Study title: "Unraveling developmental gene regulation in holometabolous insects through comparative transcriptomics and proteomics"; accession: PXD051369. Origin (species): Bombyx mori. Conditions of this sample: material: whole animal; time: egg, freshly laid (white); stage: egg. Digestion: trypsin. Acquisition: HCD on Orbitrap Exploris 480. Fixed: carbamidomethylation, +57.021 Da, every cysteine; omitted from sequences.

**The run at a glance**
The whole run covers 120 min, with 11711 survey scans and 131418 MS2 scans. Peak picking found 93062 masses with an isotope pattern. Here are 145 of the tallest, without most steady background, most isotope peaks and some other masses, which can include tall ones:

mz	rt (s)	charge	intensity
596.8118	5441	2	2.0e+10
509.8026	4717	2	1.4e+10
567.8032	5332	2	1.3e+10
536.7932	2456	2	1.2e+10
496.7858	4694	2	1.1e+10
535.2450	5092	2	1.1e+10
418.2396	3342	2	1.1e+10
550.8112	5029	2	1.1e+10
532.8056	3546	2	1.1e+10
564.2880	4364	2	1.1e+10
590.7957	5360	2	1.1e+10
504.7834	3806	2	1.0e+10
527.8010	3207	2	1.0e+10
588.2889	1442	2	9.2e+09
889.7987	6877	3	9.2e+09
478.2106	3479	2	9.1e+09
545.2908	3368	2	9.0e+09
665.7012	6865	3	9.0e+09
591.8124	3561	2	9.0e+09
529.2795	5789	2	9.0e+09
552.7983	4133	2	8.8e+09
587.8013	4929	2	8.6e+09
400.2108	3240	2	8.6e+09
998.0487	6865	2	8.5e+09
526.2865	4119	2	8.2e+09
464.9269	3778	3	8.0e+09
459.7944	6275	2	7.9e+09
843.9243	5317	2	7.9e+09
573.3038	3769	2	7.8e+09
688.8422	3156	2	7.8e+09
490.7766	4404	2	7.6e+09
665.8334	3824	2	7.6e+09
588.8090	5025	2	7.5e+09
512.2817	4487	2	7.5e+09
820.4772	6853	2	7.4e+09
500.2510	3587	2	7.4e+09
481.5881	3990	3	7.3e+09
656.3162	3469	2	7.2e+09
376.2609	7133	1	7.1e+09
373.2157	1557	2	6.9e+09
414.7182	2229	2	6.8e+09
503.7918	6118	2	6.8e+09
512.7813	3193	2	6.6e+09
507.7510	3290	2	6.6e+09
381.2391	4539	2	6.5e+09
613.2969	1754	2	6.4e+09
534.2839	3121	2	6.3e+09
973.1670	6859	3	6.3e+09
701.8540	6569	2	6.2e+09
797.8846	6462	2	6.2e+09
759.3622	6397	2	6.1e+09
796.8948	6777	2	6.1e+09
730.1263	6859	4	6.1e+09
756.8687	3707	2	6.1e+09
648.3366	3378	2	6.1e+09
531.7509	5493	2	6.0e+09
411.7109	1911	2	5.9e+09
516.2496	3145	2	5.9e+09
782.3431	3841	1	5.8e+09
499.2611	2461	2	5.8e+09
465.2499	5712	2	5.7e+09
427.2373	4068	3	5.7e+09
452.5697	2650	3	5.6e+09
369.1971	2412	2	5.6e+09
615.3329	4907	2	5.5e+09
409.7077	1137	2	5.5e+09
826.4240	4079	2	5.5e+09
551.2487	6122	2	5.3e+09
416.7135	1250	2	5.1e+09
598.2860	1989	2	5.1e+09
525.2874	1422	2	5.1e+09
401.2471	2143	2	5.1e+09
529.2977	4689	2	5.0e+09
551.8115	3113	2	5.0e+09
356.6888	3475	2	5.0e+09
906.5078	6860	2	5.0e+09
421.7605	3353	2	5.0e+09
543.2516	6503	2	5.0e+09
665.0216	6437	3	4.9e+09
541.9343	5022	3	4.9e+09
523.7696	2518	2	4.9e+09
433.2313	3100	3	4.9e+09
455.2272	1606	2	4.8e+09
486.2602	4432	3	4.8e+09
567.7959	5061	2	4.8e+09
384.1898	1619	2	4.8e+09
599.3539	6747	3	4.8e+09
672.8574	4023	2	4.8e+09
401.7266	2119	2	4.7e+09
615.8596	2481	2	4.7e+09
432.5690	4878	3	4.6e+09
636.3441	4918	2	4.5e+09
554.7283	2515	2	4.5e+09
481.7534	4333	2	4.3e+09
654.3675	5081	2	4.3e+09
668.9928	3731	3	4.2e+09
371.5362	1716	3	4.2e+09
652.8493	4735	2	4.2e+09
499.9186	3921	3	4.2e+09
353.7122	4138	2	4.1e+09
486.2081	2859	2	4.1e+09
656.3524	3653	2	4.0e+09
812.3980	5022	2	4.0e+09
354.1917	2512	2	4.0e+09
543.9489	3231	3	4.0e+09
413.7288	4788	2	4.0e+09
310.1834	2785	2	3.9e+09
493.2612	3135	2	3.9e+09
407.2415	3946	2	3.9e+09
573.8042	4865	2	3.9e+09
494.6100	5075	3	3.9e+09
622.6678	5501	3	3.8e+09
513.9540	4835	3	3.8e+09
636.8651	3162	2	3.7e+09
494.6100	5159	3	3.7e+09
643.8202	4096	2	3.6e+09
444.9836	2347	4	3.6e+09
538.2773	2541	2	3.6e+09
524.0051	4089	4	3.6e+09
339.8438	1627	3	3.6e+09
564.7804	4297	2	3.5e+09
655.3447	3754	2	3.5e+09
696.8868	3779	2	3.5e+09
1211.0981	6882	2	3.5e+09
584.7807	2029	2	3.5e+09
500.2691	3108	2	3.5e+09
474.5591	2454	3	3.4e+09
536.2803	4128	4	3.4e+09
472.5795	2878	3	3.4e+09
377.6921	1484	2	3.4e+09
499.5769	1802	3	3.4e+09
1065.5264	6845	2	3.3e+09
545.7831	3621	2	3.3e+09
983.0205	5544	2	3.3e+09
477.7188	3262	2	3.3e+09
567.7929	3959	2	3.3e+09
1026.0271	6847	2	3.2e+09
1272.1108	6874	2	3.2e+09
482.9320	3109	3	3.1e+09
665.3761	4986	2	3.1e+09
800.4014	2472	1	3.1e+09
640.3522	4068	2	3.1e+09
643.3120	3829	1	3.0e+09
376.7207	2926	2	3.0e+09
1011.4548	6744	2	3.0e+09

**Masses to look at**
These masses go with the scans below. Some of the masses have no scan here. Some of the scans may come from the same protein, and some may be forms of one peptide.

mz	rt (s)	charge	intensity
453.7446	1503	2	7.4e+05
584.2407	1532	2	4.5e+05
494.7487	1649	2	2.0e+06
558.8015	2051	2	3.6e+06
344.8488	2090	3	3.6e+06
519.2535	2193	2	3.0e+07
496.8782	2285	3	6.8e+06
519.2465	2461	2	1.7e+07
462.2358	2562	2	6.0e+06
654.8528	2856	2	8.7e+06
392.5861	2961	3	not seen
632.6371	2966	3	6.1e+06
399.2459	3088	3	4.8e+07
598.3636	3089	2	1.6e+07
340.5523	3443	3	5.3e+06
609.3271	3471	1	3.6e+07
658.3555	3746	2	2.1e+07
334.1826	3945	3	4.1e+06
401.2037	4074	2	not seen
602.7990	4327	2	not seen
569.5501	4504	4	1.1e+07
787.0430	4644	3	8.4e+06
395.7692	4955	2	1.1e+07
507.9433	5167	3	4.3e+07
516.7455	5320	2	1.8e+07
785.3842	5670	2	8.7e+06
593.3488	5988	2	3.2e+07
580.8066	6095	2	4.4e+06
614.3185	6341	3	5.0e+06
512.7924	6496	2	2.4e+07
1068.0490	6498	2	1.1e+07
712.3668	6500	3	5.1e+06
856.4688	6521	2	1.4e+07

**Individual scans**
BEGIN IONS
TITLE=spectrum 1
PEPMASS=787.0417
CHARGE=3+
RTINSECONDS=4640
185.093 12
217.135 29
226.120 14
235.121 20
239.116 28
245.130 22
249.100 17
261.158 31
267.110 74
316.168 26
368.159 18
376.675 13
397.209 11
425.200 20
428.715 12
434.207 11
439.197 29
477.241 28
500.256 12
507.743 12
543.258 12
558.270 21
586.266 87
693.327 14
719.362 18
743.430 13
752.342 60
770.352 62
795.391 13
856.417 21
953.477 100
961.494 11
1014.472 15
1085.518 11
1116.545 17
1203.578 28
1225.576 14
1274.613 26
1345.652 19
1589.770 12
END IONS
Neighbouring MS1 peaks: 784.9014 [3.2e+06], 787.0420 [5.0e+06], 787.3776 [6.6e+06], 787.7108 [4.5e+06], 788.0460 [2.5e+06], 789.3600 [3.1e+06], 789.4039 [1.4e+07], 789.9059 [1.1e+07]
Interpreted peaks:
* 185.093 = internal PS
* 217.135 = internal FP-CO
* 235.121 = internal PH
* 239.116 = a2
* 245.130 = internal FP
* 249.100 = b2-H2O
* 261.158 = y2
* 267.110 = b2
* 316.168 = internal AFP
* 368.159 = b3
* 376.675 = b7-H2O²⁺
* 425.200 = b8-H2O²⁺
* 428.715 = y7²⁺
* 434.207 = b8²⁺
* 439.197 = b4
* 477.241 = y8²⁺
* 500.256 = internal PSPFA
* 507.743 = b9²⁺
* 543.258 = b10²⁺
* 558.270 = a5
* 586.266 = b5
* 693.327 = internal PHEETV
* 719.362 = y6
* 770.352 = b7
* 795.391 = y14²⁺
* 856.417 = y7
* 953.477 = y8
* 1014.472 = b9
* 1085.518 = b10
* 1116.545 = y9
* 1203.578 = y10
* 1225.576 = b12-H2O
* 1274.613 = y11
* 1345.652 = y12
* 1589.770 = y14
Leading candidate: HETAFPSPFAASYPHEETVNK (confidence 0.99)
From: VMP25 (101737921, H9JAP2)

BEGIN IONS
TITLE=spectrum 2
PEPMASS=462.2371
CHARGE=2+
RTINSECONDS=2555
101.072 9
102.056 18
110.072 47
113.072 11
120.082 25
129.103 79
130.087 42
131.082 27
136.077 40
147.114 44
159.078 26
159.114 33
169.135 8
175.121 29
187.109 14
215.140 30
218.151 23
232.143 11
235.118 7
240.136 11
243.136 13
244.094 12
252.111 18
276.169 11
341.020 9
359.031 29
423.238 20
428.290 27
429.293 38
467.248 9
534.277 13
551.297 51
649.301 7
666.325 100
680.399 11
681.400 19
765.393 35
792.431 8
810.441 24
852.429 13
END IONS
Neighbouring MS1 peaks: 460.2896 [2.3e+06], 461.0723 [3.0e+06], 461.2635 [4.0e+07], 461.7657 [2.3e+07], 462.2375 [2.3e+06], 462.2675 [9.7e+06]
Interpreted peaks:
* 101.072 = Q immonium
* 120.082 = F immonium
* 131.082 = a2
* 159.078 = b2
* 175.121 = y1
* 240.136 = b3-H2O
* 276.169 = y2
* 423.238 = y3
* 534.277 = y4-NH3
* 551.297 = y4
* 649.301 = y5-NH3
* 666.325 = y5
* 765.393 = y6
* 852.429 = y7
Leading candidate: ASVDQFTR (confidence 0.99)
From: Short-chain dehydrogenease/reductase (692844, Q2F652)

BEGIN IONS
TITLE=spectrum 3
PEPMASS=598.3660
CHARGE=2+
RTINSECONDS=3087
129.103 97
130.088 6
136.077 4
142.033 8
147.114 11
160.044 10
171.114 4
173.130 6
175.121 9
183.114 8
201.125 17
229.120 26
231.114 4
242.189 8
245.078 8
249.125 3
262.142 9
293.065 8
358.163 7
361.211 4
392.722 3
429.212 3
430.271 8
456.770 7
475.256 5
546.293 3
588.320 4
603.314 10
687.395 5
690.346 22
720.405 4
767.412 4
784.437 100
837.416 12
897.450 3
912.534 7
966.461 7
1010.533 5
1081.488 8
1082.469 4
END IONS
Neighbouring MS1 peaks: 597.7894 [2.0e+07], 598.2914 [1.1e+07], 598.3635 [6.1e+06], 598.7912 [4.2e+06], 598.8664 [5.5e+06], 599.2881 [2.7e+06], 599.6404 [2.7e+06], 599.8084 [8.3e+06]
Interpreted peaks:
* 171.114 = b2
* 175.121 = y1
* 392.722 = y7²⁺
* 456.770 = y8²⁺
* 588.320 = y5
* 767.412 = y7-NH3
* 784.437 = y7
* 912.534 = y8
Leading candidate: LGLKPVQGVER (confidence 0.98)
From: Nascent polypeptide associated complex protein alpha subunit (732899, Q1HQ81)
Further peaks fit a co-eluting peptide: LDEFSGANVDK (2+, m/z 597.79): y1 147.114, b2 229.120, y2 262.142, b3 358.163, y3 361.211, y4 475.256, y5 546.293, y6 603.314, y7 690.346, y8 837.416, y9 966.461, y10 1081.488

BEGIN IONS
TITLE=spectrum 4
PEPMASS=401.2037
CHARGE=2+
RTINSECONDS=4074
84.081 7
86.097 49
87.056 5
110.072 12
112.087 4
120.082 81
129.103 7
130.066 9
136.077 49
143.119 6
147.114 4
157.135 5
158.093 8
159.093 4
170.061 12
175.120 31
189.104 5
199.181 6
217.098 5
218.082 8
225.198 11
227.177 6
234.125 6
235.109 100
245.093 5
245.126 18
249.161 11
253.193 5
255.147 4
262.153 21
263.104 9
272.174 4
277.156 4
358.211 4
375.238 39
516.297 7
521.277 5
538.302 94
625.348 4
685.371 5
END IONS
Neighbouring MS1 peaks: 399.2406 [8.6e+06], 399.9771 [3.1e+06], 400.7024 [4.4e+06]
Interpreted peaks: none
Leading candidate: no confident match

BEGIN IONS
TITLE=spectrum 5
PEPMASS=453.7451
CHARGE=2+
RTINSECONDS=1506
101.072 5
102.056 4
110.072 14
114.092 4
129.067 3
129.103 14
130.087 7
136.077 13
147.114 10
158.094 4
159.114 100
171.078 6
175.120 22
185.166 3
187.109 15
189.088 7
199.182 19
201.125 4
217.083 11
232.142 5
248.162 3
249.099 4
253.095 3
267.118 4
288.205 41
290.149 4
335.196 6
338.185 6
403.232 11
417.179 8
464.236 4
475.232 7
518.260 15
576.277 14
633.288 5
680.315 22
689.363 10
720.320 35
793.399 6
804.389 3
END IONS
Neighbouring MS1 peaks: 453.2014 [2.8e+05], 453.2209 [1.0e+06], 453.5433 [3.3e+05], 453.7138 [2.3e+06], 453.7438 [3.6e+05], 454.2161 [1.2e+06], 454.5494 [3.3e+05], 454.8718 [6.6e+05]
Interpreted peaks:
* 102.056 = E immonium
* 129.103 = y1-H2O
* 130.087 = y1-NH3
* 147.114 = y1
* 199.182 = a2
* 248.162 = y2
* 335.196 = y3
* 464.236 = y4
* 680.315 = y6
* 793.399 = y7
Leading candidate: IISEESTK (confidence 0.99)
From: Eukaryotic translation initiation factor 4 gamma 3-like (A0A8R2M8Z1)

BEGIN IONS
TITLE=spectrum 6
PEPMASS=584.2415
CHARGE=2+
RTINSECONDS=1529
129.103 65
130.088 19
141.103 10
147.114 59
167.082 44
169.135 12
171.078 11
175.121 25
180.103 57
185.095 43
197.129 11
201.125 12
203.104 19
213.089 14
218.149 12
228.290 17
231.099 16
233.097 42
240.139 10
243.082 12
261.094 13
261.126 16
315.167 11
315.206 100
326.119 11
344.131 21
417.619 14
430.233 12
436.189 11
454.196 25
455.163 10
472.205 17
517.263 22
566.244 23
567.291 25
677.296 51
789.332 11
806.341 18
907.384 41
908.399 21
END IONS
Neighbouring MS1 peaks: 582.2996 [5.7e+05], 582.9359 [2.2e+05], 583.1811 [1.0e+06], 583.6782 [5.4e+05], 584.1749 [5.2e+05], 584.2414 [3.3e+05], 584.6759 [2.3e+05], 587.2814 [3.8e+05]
Interpreted peaks:
* 129.103 = y1-H2O
* 130.088 = y1-NH3
* 147.114 = y1
* 185.095 = internal DP-CO
* 201.125 = y2-NH3
* 203.104 = internal TE-CO
* 213.089 = internal DP
* 218.149 = y2
* 231.099 = internal TE
* 233.097 = a2
* 243.082 = b2-H2O
* 261.094 = b2
* 315.206 = y3
* 344.131 = b3-H2O
* 430.233 = y4
* 454.196 = y8²⁺
* 517.263 = y5
* 677.296 = y6
* 806.341 = y7
* 907.384 = y8
Leading candidate: EMTECSDPAK (confidence 0.99)
From: Eukaryotic translation initiation factor 4 gamma 3-like (A0A8R2M8Z1)

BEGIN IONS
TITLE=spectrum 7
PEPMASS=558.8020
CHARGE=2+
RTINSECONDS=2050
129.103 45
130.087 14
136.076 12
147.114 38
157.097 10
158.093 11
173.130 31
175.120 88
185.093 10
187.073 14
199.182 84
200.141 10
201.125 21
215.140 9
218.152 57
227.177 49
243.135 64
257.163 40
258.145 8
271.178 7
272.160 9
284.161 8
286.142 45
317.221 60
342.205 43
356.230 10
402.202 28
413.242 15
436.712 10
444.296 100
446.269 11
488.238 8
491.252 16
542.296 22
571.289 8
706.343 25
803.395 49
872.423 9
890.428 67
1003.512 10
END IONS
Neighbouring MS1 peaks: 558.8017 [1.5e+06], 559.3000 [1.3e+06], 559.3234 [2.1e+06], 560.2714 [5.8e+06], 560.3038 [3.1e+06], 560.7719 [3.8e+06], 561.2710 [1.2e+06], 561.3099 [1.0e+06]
Interpreted peaks:
* 129.103 = y1-H2O
* 130.087 = y1-NH3
* 147.114 = y1
* 199.182 = a2
* 227.177 = b2
* 402.202 = y7²⁺
* 436.712 = y8-H2O²⁺
* 491.252 = y4
* 706.343 = y6
* 803.395 = y7
* 872.423 = y8-H2O
* 890.428 = y8
* 1003.512 = y9
Leading candidate: ILSPSQTQDK (confidence 0.99)
From: Eukaryotic translation initiation factor 4 gamma 3-like (A0A8R2M8Z1)

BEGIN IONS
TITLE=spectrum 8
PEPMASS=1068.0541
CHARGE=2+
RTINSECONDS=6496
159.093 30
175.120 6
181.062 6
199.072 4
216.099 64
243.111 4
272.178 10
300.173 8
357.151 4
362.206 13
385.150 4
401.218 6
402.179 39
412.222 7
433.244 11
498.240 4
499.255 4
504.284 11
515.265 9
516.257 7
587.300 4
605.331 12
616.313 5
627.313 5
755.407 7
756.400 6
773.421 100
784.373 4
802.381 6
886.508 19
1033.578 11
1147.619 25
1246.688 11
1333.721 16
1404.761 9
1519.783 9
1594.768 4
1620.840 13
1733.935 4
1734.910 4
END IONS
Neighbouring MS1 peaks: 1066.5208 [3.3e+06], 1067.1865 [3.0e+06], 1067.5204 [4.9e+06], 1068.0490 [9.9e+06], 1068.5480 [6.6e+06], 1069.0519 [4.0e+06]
Interpreted peaks:
* 159.093 = W immonium
* 199.072 = b2-NH3
* 216.099 = b2
* 272.178 = internal WL-CO
* 300.173 = internal WL
* 362.206 = y3
* 385.150 = b3-NH3
* 402.179 = b3
* 412.222 = internal PATAA
* 433.244 = y4
* 498.240 = b4-NH3
* 499.255 = internal PATAAS
* 504.284 = y5
* 515.265 = b4
* 605.331 = y6
* 616.313 = b5
* 755.407 = y8-H2O
* 756.400 = y8-NH3
* 773.421 = y8
* 784.373 = b7-H2O
* 802.381 = b7
* 886.508 = y9
* 1033.578 = y10
* 1147.619 = y11
* 1246.688 = y12
* 1333.721 = y13
* 1404.761 = y14
* 1519.783 = y15
* 1620.840 = y16
* 1733.935 = y17
Leading candidate: SQWLTDASVNFLPATAASQK (confidence 0.90)
From: VMP25 (101737921, H9JAP2)

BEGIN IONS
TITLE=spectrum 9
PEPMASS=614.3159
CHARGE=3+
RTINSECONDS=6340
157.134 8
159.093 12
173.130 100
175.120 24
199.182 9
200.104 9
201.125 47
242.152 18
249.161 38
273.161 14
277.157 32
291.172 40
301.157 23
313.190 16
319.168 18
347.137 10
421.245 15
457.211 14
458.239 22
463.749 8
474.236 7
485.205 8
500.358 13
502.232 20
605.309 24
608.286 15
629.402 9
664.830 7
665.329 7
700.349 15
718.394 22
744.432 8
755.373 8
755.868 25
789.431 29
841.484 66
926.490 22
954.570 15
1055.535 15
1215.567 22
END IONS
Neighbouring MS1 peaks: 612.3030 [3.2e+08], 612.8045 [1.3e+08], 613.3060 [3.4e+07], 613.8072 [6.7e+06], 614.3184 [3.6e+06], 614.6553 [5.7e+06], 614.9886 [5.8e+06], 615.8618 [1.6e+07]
Interpreted peaks:
* 173.130 = a2
* 175.120 = y1
* 200.104 = internal QA
* 201.125 = b2
* 242.152 = internal IQ
* 313.190 = internal IQA
* 458.239 = y4
* 463.749 = y8²⁺
* 605.309 = y5
* 608.286 = y10²⁺
* 664.830 = y11²⁺
* 665.329 = y11²⁺ isotope
* 700.349 = y12²⁺
* 718.394 = y6
* 755.373 = y13-H2O²⁺
* 755.868 = y13-NH3²⁺
* 789.431 = y7
* 926.490 = y8
* 1055.535 = y9
* 1215.567 = y10
Leading candidate: SLIQAICEHALFGPER (confidence 0.90)
From: Eukaryotic translation initiation factor 4 gamma 3-like (A0A8R2M8Z1)

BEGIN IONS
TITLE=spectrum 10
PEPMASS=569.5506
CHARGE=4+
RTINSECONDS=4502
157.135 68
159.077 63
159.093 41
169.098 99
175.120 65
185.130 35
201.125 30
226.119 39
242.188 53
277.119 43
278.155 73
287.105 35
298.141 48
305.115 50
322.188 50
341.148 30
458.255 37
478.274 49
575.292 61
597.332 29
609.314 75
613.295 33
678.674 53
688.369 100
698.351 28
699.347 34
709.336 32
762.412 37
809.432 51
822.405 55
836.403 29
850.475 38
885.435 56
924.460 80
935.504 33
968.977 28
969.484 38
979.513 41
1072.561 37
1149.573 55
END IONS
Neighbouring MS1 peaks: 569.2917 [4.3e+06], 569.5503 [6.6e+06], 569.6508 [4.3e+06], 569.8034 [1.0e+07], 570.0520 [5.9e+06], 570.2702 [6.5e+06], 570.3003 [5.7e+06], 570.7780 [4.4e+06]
Interpreted peaks:
* 242.188 = b2
* 278.155 = y2
* 298.141 = internal PAE
* 341.148 = internal DPQ
* 478.274 = y4
* 575.292 = y10²⁺
* 609.314 = y5
* 678.674 = y18³⁺
* 809.432 = y7
* 924.460 = y8
* 968.977 = y17²⁺
* 969.484 = y17²⁺ isotope
* 1149.573 = y10
Leading candidate: LKPAETDKKDPQDSIMSLMK (confidence 0.90)
From: Calcyclin-binding protein (101741265, A0A8R1WKK1)

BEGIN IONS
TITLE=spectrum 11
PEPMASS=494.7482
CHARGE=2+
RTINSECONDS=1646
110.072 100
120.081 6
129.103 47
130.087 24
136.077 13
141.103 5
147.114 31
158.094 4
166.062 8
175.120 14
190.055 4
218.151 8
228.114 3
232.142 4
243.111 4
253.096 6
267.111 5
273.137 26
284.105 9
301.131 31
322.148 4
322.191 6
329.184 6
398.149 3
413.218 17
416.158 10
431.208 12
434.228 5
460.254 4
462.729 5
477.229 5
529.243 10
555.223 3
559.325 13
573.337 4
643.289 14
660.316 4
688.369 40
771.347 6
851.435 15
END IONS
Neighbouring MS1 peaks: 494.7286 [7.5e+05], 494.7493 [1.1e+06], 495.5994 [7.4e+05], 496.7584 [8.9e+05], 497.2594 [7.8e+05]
Interpreted peaks:
* 110.072 = H immonium
* 129.103 = y1-H2O
* 130.087 = y1-NH3
* 136.077 = Y immonium
* 147.114 = y1
* 218.151 = y2
* 243.111 = internal NQ
* 273.137 = a2
* 301.131 = b2
* 322.148 = b5²⁺
* 329.184 = y3-NH3
* 398.149 = b3-H2O
* 416.158 = b3
* 460.254 = y4
* 529.243 = b4
* 573.337 = y5
* 643.289 = b5
* 688.369 = y6
* 771.347 = b6
* 851.435 = y7
Leading candidate: HYDLNQAK (confidence 0.99)
From: BCP inhibitor (bcpi, Q9XZP6)

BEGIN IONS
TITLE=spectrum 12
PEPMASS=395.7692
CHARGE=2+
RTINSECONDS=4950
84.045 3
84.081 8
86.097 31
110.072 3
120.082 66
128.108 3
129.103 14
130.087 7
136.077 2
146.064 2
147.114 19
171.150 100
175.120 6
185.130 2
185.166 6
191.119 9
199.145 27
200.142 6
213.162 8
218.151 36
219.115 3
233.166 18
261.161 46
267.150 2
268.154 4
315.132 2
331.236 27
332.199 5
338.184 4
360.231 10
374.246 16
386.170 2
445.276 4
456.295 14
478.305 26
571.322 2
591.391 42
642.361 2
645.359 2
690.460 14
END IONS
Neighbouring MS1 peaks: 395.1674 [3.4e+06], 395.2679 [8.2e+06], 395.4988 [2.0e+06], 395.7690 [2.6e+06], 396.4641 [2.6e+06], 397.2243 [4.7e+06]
Interpreted peaks:
* 84.081 = K-NH3 immonium
* 86.097 = L/I immonium
* 120.082 = F immonium
* 129.103 = y1-H2O
* 130.087 = y1-NH3
* 147.114 = y1
* 171.150 = a2
* 185.130 = internal LA
* 185.166 = internal VI-CO
* 199.145 = b2
* 200.142 = y2-H2O
* 213.162 = internal VI
* 218.151 = y2
* 233.166 = internal IF-CO
* 261.161 = internal IF
* 331.236 = y3
* 332.199 = internal FLA
* 360.231 = internal VIF
* 374.246 = internal IFL
* 478.305 = y4
* 591.391 = y5
* 690.460 = y6
Leading candidate: VVIFLAK picked at isotope +1 (confidence 0.99)
From: Calcyclin-binding protein (101741265, A0A8R1WKK1)

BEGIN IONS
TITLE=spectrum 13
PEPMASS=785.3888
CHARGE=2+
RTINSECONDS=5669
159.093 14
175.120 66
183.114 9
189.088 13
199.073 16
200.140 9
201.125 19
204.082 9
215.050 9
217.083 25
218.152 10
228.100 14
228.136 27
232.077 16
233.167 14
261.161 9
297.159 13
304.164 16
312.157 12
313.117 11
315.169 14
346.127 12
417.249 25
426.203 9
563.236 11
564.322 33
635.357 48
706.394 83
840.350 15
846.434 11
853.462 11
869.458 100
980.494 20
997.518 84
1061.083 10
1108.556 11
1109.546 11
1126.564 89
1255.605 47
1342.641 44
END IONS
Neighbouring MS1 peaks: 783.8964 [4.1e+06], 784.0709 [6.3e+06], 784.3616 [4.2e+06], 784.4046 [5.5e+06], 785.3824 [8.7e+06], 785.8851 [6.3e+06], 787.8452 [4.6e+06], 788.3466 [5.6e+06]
Interpreted peaks:
* 175.120 = y1
* 183.114 = internal LS-H2O
* 189.088 = internal SE-CO
* 199.073 = internal SE-H2O
* 200.140 = a3
* 201.125 = internal LS
* 217.083 = internal SE
* 228.136 = b3
* 233.167 = internal FL-CO
* 261.161 = internal FL
* 297.159 = b4-H2O
* 304.164 = y2
* 315.169 = b4
* 346.127 = internal SEE
* 417.249 = y3
* 426.203 = b5-H2O
* 564.322 = y4
* 635.357 = y5
* 706.394 = y6
* 869.458 = y7
* 980.494 = y8-NH3
* 997.518 = y8
* 1108.556 = y9-H2O
* 1126.564 = y9
* 1255.605 = y10
* 1342.641 = y11
Leading candidate: GGLSEEQYAAFLER (confidence 0.99)
From: Short-chain dehydrogenease/reductase (692844, Q2F652)

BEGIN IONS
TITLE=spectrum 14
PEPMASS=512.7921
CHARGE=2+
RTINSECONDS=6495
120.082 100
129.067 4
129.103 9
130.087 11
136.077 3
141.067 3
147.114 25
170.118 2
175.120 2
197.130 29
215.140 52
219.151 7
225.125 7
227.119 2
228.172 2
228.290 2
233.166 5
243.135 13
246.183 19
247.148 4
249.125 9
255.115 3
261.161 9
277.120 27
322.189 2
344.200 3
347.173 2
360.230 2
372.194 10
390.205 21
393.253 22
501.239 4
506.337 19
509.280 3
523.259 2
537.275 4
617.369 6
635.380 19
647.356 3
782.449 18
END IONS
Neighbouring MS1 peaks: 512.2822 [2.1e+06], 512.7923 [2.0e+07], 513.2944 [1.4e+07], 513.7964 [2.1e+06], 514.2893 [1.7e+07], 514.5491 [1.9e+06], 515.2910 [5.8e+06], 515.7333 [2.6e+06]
Interpreted peaks:
* 120.082 = F immonium
* 129.103 = y1-H2O
* 130.087 = y1-NH3
* 147.114 = y1
* 215.140 = a2
* 219.151 = internal FV-CO
* 225.125 = b2-H2O
* 228.172 = y2-H2O
* 233.166 = internal LF-CO
* 243.135 = b2
* 246.183 = y2
* 247.148 = internal FV
* 249.125 = internal FE-CO
* 261.161 = internal LF
* 277.120 = internal FE
* 360.230 = internal IFV
* 372.194 = b3-H2O
* 390.205 = b3
* 393.253 = y3
* 501.239 = b4-H2O
* 506.337 = y4
* 537.275 = internal FEIF
* 617.369 = y5-H2O
* 635.380 = y5
* 782.449 = y6
Leading candidate: ELFEIFVK (confidence 0.99)
From: BCP inhibitor (bcpi, Q9XZP6)

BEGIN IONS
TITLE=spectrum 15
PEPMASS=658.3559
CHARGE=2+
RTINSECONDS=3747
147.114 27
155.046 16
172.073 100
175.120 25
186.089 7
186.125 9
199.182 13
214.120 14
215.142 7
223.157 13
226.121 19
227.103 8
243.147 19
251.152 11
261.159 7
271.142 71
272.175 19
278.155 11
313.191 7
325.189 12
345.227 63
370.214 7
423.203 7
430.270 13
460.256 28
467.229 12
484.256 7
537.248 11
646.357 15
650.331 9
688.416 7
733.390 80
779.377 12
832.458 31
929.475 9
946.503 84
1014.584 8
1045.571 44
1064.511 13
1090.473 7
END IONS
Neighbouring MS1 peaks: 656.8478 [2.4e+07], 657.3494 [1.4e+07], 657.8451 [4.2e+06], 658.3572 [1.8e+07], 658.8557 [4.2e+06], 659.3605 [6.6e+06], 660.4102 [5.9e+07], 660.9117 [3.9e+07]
Interpreted peaks:
* 155.046 = b2-NH3
* 172.073 = b2
* 175.120 = y1
* 186.125 = internal NV-CO
* 214.120 = internal NV
* 243.147 = a3
* 271.142 = b3
* 313.191 = internal NVV
* 345.227 = y3
* 370.214 = b4
* 460.256 = y4
* 467.229 = b5-NH3
* 484.256 = b5
* 646.357 = y6
* 733.390 = y7
* 832.458 = y8
* 929.475 = y9-NH3
* 946.503 = y9
* 1045.571 = y10
Leading candidate: GNVVNVSSVN(+0.98)GIR (confidence 0.99)
From: Short-chain dehydrogenease/reductase (692844, Q2F652)

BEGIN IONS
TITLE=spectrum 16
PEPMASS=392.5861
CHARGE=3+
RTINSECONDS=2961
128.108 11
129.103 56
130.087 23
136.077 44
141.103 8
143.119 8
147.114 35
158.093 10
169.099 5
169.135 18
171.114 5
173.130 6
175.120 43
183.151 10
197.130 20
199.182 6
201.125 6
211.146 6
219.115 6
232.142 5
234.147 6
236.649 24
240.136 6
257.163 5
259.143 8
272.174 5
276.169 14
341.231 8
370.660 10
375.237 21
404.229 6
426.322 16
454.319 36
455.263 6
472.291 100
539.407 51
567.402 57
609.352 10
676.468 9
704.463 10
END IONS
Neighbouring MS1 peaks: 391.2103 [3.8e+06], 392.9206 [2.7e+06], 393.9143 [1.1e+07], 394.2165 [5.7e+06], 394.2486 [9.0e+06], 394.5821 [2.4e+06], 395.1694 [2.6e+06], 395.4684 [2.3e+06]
Interpreted peaks:
* 158.093 = y1-NH3
* 169.135 = internal PV-CO
* 173.130 = internal VT-CO
* 175.120 = y1
* 197.130 = internal PV
* 201.125 = internal VT
* 236.649 = y4²⁺
* 259.143 = y2-NH3
* 276.169 = y2
* 341.231 = b3
* 375.237 = y3
* 426.322 = a4
* 454.319 = b4
* 455.263 = y4-NH3
* 472.291 = y4
* 539.407 = a5
* 567.402 = b5
* 609.352 = y5
* 676.468 = a6
* 704.463 = b6
Leading candidate: RLAIIHPVTR (confidence 0.99)
From: Eukaryotic translation initiation factor 4 gamma 3-like (A0A8R2M8Z1)

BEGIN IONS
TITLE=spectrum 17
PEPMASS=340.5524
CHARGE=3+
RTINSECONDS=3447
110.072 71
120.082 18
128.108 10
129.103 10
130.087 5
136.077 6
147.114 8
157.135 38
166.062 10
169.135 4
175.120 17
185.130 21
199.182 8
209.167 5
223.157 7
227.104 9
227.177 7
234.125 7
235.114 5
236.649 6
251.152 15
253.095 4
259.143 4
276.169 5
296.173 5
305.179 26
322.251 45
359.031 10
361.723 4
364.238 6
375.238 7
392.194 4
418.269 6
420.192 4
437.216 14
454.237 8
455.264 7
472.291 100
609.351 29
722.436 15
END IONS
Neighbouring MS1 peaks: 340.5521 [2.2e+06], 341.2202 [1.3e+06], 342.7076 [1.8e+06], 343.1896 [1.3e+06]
Against scan 16, the neutral mass is about 156.10 Da lighter. The peaks in common include scan 16's y1, y2, y3, y4, y4²⁺ and y5. Shifted by that mass: that scan's b3 to 185.130 (b2 here).
Interpreted peaks:
* 110.072 = H immonium
* 157.135 = a2
* 175.120 = y1
* 185.130 = b2
* 199.182 = internal II-CO
* 223.157 = internal IH-CO
* 227.177 = internal II
* 236.649 = y4²⁺
* 251.152 = internal IH
* 259.143 = y2-NH3
* 276.169 = y2
* 296.173 = y5-H2O²⁺
* 305.179 = y5²⁺
* 361.723 = y6²⁺
* 364.238 = internal IIH
* 375.238 = y3
* 418.269 = y7²⁺
* 455.264 = y4-NH3
* 472.291 = y4
* 609.351 = y5
* 722.436 = y6
Leading candidate: LAIIHPVTR (confidence 0.99)
From: Eukaryotic translation initiation factor 4 gamma 3-like (A0A8R2M8Z1)

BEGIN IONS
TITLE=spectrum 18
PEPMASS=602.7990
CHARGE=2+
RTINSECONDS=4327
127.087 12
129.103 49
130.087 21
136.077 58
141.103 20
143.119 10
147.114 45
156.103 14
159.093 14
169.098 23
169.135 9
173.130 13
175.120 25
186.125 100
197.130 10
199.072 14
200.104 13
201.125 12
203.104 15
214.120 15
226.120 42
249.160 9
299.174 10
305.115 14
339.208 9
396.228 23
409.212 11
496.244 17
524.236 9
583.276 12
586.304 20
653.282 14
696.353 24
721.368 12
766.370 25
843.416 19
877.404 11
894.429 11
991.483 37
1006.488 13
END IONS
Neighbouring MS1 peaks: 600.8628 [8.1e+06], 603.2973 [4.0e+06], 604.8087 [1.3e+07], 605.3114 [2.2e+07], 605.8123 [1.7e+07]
Interpreted peaks:
* 129.103 = y1-H2O
* 130.087 = y1-NH3
* 147.114 = y1
* 186.125 = a2
* 214.120 = b2
* 339.208 = internal PQI
* 409.212 = y3
* 496.244 = y8²⁺
* 524.236 = y4
* 583.276 = internal PQIED
* 653.282 = y5
* 766.370 = y6
* 877.404 = y7-NH3
* 894.429 = y7
* 991.483 = y8
Leading candidate: NVPQIEDFDK (confidence 0.99)
From: Eukaryotic translation initiation factor 4 gamma 3-like (A0A8R2M8Z1)

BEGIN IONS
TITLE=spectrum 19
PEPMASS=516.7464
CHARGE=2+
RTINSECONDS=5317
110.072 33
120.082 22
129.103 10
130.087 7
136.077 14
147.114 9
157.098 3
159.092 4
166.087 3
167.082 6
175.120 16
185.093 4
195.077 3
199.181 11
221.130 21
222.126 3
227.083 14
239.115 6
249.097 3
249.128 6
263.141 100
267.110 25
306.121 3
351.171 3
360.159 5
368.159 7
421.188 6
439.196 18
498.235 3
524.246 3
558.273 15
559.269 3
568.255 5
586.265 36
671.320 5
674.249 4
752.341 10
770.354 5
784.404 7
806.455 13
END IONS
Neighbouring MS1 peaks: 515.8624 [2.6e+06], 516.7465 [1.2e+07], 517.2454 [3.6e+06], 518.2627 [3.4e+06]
Against scan 1, the neutral mass is about 1326.63 Da lighter. Recurring here: that scan's b2, b3, b4, b5 and b7. Moved by the same mass: that scan's y14 to 263.141 (y2 here).
Interpreted peaks:
* 110.072 = H immonium
* 120.082 = F immonium
* 157.098 = internal PS-CO
* 166.087 = y1
* 167.082 = internal PS-H2O
* 185.093 = internal PS
* 239.115 = a2
* 249.097 = b2-H2O
* 263.141 = y2
* 267.110 = b2
* 368.159 = b3
* 421.188 = b4-H2O
* 439.196 = b4
* 558.273 = a5
* 568.255 = b5-H2O
* 586.265 = b5
* 752.341 = b7-H2O
* 770.354 = b7
Leading candidate: HETAFPSPF (confidence 0.99)
From: VMP25 (101737921, H9JAP2)

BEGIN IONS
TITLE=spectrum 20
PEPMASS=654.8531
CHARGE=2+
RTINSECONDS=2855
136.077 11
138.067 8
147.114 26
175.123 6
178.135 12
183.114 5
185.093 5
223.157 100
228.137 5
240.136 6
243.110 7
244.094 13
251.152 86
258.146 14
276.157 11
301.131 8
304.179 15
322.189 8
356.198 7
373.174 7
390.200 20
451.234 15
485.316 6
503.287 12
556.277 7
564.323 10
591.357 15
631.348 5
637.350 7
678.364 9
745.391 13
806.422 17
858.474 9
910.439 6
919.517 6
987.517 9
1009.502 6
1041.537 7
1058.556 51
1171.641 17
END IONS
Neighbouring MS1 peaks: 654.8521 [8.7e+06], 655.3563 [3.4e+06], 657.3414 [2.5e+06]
Interpreted peaks:
* 147.114 = y1
* 223.157 = a2
* 228.137 = internal IN
* 243.110 = internal NQ
* 244.094 = internal NE
* 251.152 = b2
* 258.146 = y2-H2O
* 276.157 = y2
* 304.179 = b3-H2O
* 322.189 = b3
* 356.198 = internal INQ
* 373.174 = y3-NH3
* 390.200 = y3
* 451.234 = b4
* 503.287 = y4
* 564.323 = b5
* 631.348 = y5
* 678.364 = b6
* 745.391 = y6
* 806.422 = b7
* 858.474 = y7
* 987.517 = y8
* 1041.537 = y9-NH3
* 1058.556 = y9
* 1171.641 = y10
Leading candidate: HLAEINQLNEK (confidence 0.99)
From: BCP inhibitor (bcpi, Q9XZP6)

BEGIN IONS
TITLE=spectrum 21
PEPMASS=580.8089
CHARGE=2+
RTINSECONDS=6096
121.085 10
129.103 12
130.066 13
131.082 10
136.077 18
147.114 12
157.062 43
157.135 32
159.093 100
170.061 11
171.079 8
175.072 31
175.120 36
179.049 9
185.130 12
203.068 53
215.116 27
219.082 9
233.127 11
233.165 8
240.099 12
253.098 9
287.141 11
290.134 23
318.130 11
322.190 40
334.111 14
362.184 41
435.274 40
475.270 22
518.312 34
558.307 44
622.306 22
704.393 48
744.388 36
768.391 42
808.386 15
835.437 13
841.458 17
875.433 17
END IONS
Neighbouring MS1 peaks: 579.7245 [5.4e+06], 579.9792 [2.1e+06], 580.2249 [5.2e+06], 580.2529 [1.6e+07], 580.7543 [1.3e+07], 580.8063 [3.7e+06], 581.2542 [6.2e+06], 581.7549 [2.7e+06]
Interpreted peaks:
* 129.103 = y1-H2O
* 147.114 = y1
* 157.135 = a2
* 185.130 = b2
* 875.433 = y7
Leading candidate: ALTSFFM(+15.99)SIK (confidence 0.90)
From: Eukaryotic translation initiation factor 4 gamma 3-like (A0A8R2M8Z1)

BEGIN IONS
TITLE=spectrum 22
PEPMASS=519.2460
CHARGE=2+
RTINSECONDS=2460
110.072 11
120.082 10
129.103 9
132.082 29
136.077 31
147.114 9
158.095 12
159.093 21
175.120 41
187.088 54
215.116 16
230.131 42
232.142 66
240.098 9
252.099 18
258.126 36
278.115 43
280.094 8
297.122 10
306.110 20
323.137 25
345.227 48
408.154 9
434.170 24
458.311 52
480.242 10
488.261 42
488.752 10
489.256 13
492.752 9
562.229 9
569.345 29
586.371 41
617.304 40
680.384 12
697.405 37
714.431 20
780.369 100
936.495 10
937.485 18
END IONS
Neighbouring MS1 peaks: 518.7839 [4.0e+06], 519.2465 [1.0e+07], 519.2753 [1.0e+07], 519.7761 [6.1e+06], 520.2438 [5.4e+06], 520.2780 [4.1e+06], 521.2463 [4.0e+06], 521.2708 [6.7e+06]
Interpreted peaks:
* 136.077 = Y immonium
* 158.095 = y1-NH3
* 159.093 = W immonium
* 175.120 = y1
* 230.131 = a2
* 258.126 = b2
* 488.261 = y4
* 617.304 = y5
* 780.369 = y6
Leading candidate: AWYEGQQR (confidence 0.98)
From: Calcyclin-binding protein (101741265, A0A8R1WKK1)

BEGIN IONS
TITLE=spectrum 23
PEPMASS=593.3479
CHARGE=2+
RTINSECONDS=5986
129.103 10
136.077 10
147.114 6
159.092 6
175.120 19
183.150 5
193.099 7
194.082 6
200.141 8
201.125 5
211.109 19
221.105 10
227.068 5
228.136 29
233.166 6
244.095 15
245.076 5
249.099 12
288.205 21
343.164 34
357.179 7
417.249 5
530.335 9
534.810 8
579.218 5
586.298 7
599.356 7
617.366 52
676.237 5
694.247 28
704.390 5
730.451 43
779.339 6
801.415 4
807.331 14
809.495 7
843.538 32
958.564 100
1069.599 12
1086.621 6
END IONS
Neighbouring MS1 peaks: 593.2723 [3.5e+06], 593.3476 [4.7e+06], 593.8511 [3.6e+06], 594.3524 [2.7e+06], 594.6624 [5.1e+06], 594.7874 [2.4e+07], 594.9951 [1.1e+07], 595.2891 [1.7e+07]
Interpreted peaks:
* 175.120 = y1
* 200.141 = a2
* 201.125 = internal LS
* 211.109 = b2-NH3
* 228.136 = b2
* 244.095 = internal QD
* 288.205 = y2
* 343.164 = b3
* 357.179 = internal QDL
* 417.249 = y3
* 530.335 = y4
* 534.810 = y9-H2O²⁺
* 599.356 = y5-H2O
* 617.366 = y5
* 730.451 = y6
* 843.538 = y7
* 958.564 = y8
* 1069.599 = y9-NH3
* 1086.621 = y9
Leading candidate: VQDLLSLEIR (confidence 0.99)
From: Calcyclin-binding protein (101741265, A0A8R1WKK1)

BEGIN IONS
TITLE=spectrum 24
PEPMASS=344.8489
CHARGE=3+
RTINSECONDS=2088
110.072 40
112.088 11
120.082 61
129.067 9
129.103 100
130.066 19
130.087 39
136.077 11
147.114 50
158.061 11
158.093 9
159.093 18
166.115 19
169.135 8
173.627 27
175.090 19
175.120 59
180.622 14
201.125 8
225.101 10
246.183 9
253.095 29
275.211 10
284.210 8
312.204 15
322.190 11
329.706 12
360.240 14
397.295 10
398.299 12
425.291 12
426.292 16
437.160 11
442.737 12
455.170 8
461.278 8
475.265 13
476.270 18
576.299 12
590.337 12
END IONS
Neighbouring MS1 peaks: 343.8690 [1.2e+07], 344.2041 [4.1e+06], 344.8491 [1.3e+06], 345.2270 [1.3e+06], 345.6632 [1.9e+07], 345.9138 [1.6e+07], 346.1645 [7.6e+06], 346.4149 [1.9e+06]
Interpreted peaks:
* 112.088 = R-NH3 immonium
* 158.093 = y1-NH3
* 166.115 = y2²⁺
* 175.120 = y1
* 329.706 = y5²⁺
* 442.737 = y7-NH3²⁺
Leading candidate: MQDIVDRR (confidence 0.90)
From: Eukaryotic translation initiation factor 4 gamma 3-like (A0A8R2M8Z1)

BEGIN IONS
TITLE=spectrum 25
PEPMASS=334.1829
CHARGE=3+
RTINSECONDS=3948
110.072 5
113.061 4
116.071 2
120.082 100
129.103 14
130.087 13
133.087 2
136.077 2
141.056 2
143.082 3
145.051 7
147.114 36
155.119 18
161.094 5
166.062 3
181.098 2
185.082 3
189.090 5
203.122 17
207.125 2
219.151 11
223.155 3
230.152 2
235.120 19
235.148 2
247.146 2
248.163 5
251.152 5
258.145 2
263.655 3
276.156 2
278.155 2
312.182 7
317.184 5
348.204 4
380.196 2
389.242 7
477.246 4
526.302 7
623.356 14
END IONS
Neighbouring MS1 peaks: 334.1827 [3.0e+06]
Interpreted peaks:
* 110.072 = H immonium
* 120.082 = F immonium
* 129.103 = y1-H2O
* 130.087 = y1-NH3
* 147.114 = y1
* 207.125 = internal PH-CO
* 219.151 = a2
* 223.155 = internal HI-CO
* 235.120 = internal PH
* 247.146 = b2
* 251.152 = internal HI
* 258.145 = y2-H2O
* 263.655 = y4²⁺
* 276.156 = y2
* 312.182 = y5²⁺
* 348.204 = internal PHI
* 380.196 = internal HIE
* 389.242 = y3
* 477.246 = internal PHIE
* 526.302 = y4
* 623.356 = y5
Leading candidate: FVMPHIEK (confidence 0.99)
From: Eukaryotic translation initiation factor 4 gamma 3-like (A0A8R2M8Z1)

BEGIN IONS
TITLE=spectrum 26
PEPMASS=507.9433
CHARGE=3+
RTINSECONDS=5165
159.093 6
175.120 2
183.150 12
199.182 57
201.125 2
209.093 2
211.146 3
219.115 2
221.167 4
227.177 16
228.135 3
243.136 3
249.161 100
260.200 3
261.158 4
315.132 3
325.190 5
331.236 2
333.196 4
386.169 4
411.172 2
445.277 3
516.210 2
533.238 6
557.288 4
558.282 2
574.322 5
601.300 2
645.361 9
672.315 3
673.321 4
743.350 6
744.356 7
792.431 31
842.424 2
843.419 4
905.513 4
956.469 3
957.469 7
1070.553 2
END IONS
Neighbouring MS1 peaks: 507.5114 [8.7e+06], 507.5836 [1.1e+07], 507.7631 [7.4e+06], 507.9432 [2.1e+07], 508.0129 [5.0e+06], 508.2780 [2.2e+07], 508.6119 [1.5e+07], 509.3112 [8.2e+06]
Interpreted peaks:
* 159.093 = W immonium
* 199.182 = a2
* 227.177 = b2
* 325.190 = internal PIN
* 333.196 = y2
* 557.288 = y4
* 672.315 = y5
* 743.350 = y6
* 842.424 = y7
* 956.469 = y8
Leading candidate: LLEPINVADSHWK (confidence 0.99)
From: Calcyclin-binding protein (101741265, A0A8R1WKK1)

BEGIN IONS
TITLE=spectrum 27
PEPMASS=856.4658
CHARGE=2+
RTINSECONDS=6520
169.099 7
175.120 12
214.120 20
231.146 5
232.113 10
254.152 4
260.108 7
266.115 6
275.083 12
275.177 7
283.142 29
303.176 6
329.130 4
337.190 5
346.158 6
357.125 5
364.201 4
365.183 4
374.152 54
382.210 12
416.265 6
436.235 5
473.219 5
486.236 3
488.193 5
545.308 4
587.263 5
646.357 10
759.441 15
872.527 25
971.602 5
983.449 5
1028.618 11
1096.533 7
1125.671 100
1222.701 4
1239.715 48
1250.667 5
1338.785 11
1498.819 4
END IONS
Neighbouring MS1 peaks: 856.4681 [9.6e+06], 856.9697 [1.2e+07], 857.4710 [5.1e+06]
Interpreted peaks:
* 175.120 = y1
* 214.120 = b2
* 232.113 = internal CV-CO
* 254.152 = internal PGV
* 260.108 = internal CV
* 275.083 = internal NC
* 303.176 = y2
* 346.158 = a3
* 357.125 = b3-NH3
* 374.152 = b3
* 416.265 = y3
* 473.219 = b4
* 488.193 = internal NCVN
* 545.308 = y4
* 587.263 = b5
* 646.357 = y5
* 759.441 = y6
* 872.527 = y7
* 971.602 = y8
* 1028.618 = y9
* 1125.671 = y10
* 1239.715 = y11
* 1338.785 = y12
* 1498.819 = y13
Leading candidate: VNCVNPGVILTELQR (confidence 0.99)
From: Short-chain dehydrogenease/reductase (692844, Q2F652)

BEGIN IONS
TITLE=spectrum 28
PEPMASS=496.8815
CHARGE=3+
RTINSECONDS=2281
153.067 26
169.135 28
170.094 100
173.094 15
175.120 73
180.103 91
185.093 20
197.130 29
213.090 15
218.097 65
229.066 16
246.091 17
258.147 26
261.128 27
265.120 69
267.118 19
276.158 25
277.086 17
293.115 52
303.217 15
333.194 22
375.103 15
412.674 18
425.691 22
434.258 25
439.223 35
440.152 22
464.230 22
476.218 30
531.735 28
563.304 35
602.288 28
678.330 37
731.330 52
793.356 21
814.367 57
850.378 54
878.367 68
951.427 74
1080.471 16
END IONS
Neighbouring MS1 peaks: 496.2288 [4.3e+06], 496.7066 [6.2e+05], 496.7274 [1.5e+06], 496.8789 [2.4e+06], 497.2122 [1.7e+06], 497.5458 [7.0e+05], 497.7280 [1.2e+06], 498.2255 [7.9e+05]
Interpreted peaks:
* 175.120 = y1
* 218.097 = a2
* 229.066 = b2-NH3
* 246.091 = b2
* 303.217 = y2
* 425.691 = y7²⁺
* 434.258 = y3
* 476.218 = y8²⁺
* 531.735 = y9-H2O²⁺
* 563.304 = y4
* 678.330 = y5
* 793.356 = y6
* 850.378 = y7
* 951.427 = y8
* 1080.471 = y9
Leading candidate: NMYETGDDEMKR (confidence 0.90)
From: Calcyclin-binding protein (101741265, A0A8R1WKK1)
Further peaks fit a co-eluting peptide: IM(+15.99)EYYEK (2+, m/z 496.23): b2 261.128, y2 276.158, y3 439.223, y4 602.288, y5 731.330, y6 878.367

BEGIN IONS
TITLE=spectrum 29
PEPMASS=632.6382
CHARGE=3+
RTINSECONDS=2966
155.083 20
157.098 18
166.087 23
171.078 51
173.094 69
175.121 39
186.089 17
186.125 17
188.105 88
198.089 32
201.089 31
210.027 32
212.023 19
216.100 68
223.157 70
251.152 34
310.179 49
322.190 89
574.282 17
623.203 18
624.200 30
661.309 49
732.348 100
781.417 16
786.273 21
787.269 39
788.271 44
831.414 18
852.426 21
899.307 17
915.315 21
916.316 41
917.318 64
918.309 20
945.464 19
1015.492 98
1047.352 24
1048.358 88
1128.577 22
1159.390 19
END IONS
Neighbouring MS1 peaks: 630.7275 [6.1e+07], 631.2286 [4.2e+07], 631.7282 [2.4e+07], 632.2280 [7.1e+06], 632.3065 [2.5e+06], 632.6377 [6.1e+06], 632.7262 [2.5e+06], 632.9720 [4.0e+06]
Interpreted peaks:
* 173.094 = a2
* 201.089 = b2
* 310.179 = y2
* 781.417 = y6
Leading candidate: AENADEEEVKTQELYK (confidence 0.60)
From: Eukaryotic translation initiation factor 4 gamma 3-like (A0A8R2M8Z1), if the peptide is right

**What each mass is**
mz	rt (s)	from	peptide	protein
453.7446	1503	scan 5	IISEESTK	Eukaryotic translation initiation factor 4 gamma 3-like (A0A8R2M8Z1)
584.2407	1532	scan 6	EMTECSDPAK	Eukaryotic translation initiation factor 4 gamma 3-like (A0A8R2M8Z1)
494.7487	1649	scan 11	HYDLNQAK	bcpi
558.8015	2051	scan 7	ILSPSQTQDK	Eukaryotic translation initiation factor 4 gamma 3-like (A0A8R2M8Z1)
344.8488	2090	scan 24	MQDIVDRR	Eukaryotic translation initiation factor 4 gamma 3-like (A0A8R2M8Z1)
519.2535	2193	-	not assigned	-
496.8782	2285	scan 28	NMYETGDDEMKR	Calcyclin-binding protein (A0A8R1WKK1)
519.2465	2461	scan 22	AWYEGQQR	Calcyclin-binding protein (A0A8R1WKK1)
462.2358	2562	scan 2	ASVDQFTR	Short-chain dehydrogenease/reductase (Q2F652)
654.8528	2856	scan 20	HLAEINQLNEK	bcpi
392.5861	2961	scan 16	RLAIIHPVTR	Eukaryotic translation initiation factor 4 gamma 3-like (A0A8R2M8Z1)
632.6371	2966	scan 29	AENADEEEVKTQELYK (uncertain)	Eukaryotic translation initiation factor 4 gamma 3-like (A0A8R2M8Z1), if the peptide is right
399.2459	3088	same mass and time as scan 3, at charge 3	LGLKPVQGVER	Nascent polypeptide associated complex protein alpha subunit (Q1HQ81)
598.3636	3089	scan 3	LGLKPVQGVER	Nascent polypeptide associated complex protein alpha subunit (Q1HQ81)
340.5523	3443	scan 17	LAIIHPVTR	Eukaryotic translation initiation factor 4 gamma 3-like (A0A8R2M8Z1)
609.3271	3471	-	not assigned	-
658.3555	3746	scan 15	GNVVNVSSVN(+0.98)GIR	Short-chain dehydrogenease/reductase (Q2F652)
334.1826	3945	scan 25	FVMPHIEK	Eukaryotic translation initiation factor 4 gamma 3-like (A0A8R2M8Z1)
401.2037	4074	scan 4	not assigned	-
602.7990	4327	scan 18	NVPQIEDFDK	Eukaryotic translation initiation factor 4 gamma 3-like (A0A8R2M8Z1)
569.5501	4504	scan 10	LKPAETDKKDPQDSIMSLMK	Calcyclin-binding protein (A0A8R1WKK1)
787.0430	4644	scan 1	HETAFPSPFAASYPHEETVNK	VMP25 (H9JAP2)
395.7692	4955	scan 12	VVIFLAK picked at isotope +1	Calcyclin-binding protein (A0A8R1WKK1)
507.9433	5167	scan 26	LLEPINVADSHWK	Calcyclin-binding protein (A0A8R1WKK1)
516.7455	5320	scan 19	HETAFPSPF	VMP25 (H9JAP2)
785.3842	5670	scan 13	GGLSEEQYAAFLER	Short-chain dehydrogenease/reductase (Q2F652)
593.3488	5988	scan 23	VQDLLSLEIR	Calcyclin-binding protein (A0A8R1WKK1)
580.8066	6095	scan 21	ALTSFFM(+15.99)SIK	Eukaryotic translation initiation factor 4 gamma 3-like (A0A8R2M8Z1)
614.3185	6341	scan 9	SLIQAICEHALFGPER	Eukaryotic translation initiation factor 4 gamma 3-like (A0A8R2M8Z1)
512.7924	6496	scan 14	ELFEIFVK	bcpi
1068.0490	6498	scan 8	SQWLTDASVNFLPATAASQK	VMP25 (H9JAP2)
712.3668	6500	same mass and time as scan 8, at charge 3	SQWLTDASVNFLPATAASQK	VMP25 (H9JAP2)
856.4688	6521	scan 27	VNCVNPGVILTELQR	Short-chain dehydrogenease/reductase (Q2F652)

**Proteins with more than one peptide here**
- Scans 1, 8 and 19: 3 peptides of VMP25 (101737921, H9JAP2). These scans cover residues 59-99 of its 231 residues.
- Scans 2, 13, 15 and 27: 4 peptides of Short-chain dehydrogenease/reductase (692844, Q2F652). These scans cover residues 132-144, 157-164, 177-191 and 193-206 of its 254 residues.
- Scans 5, 6, 7, 9, 16, 17, 18, 21, 24 and 25: 10 peptides of Eukaryotic translation initiation factor 4 gamma 3-like (A0A8R2M8Z1). These scans cover residues 382-391, 547-556, 697-704, 1165-1174, 1259-1266, 1609-1616, 1703-1712, 1746-1761 and 1848-1857 of its 1869 residues. Scan 29 may belong here too.
- Scans 10, 12, 22, 23, 26 and 28: 6 peptides of Calcyclin-binding protein (101741265, A0A8R1WKK1). These scans cover residues 28-37, 134-146, 152-158, 183-214 and 219-226 of its 234 residues.
- Scans 11, 14 and 20: 3 peptides of BCP inhibitor (bcpi, Q9XZP6). These scans cover residues 26-41 and 63-73 of its 105 residues.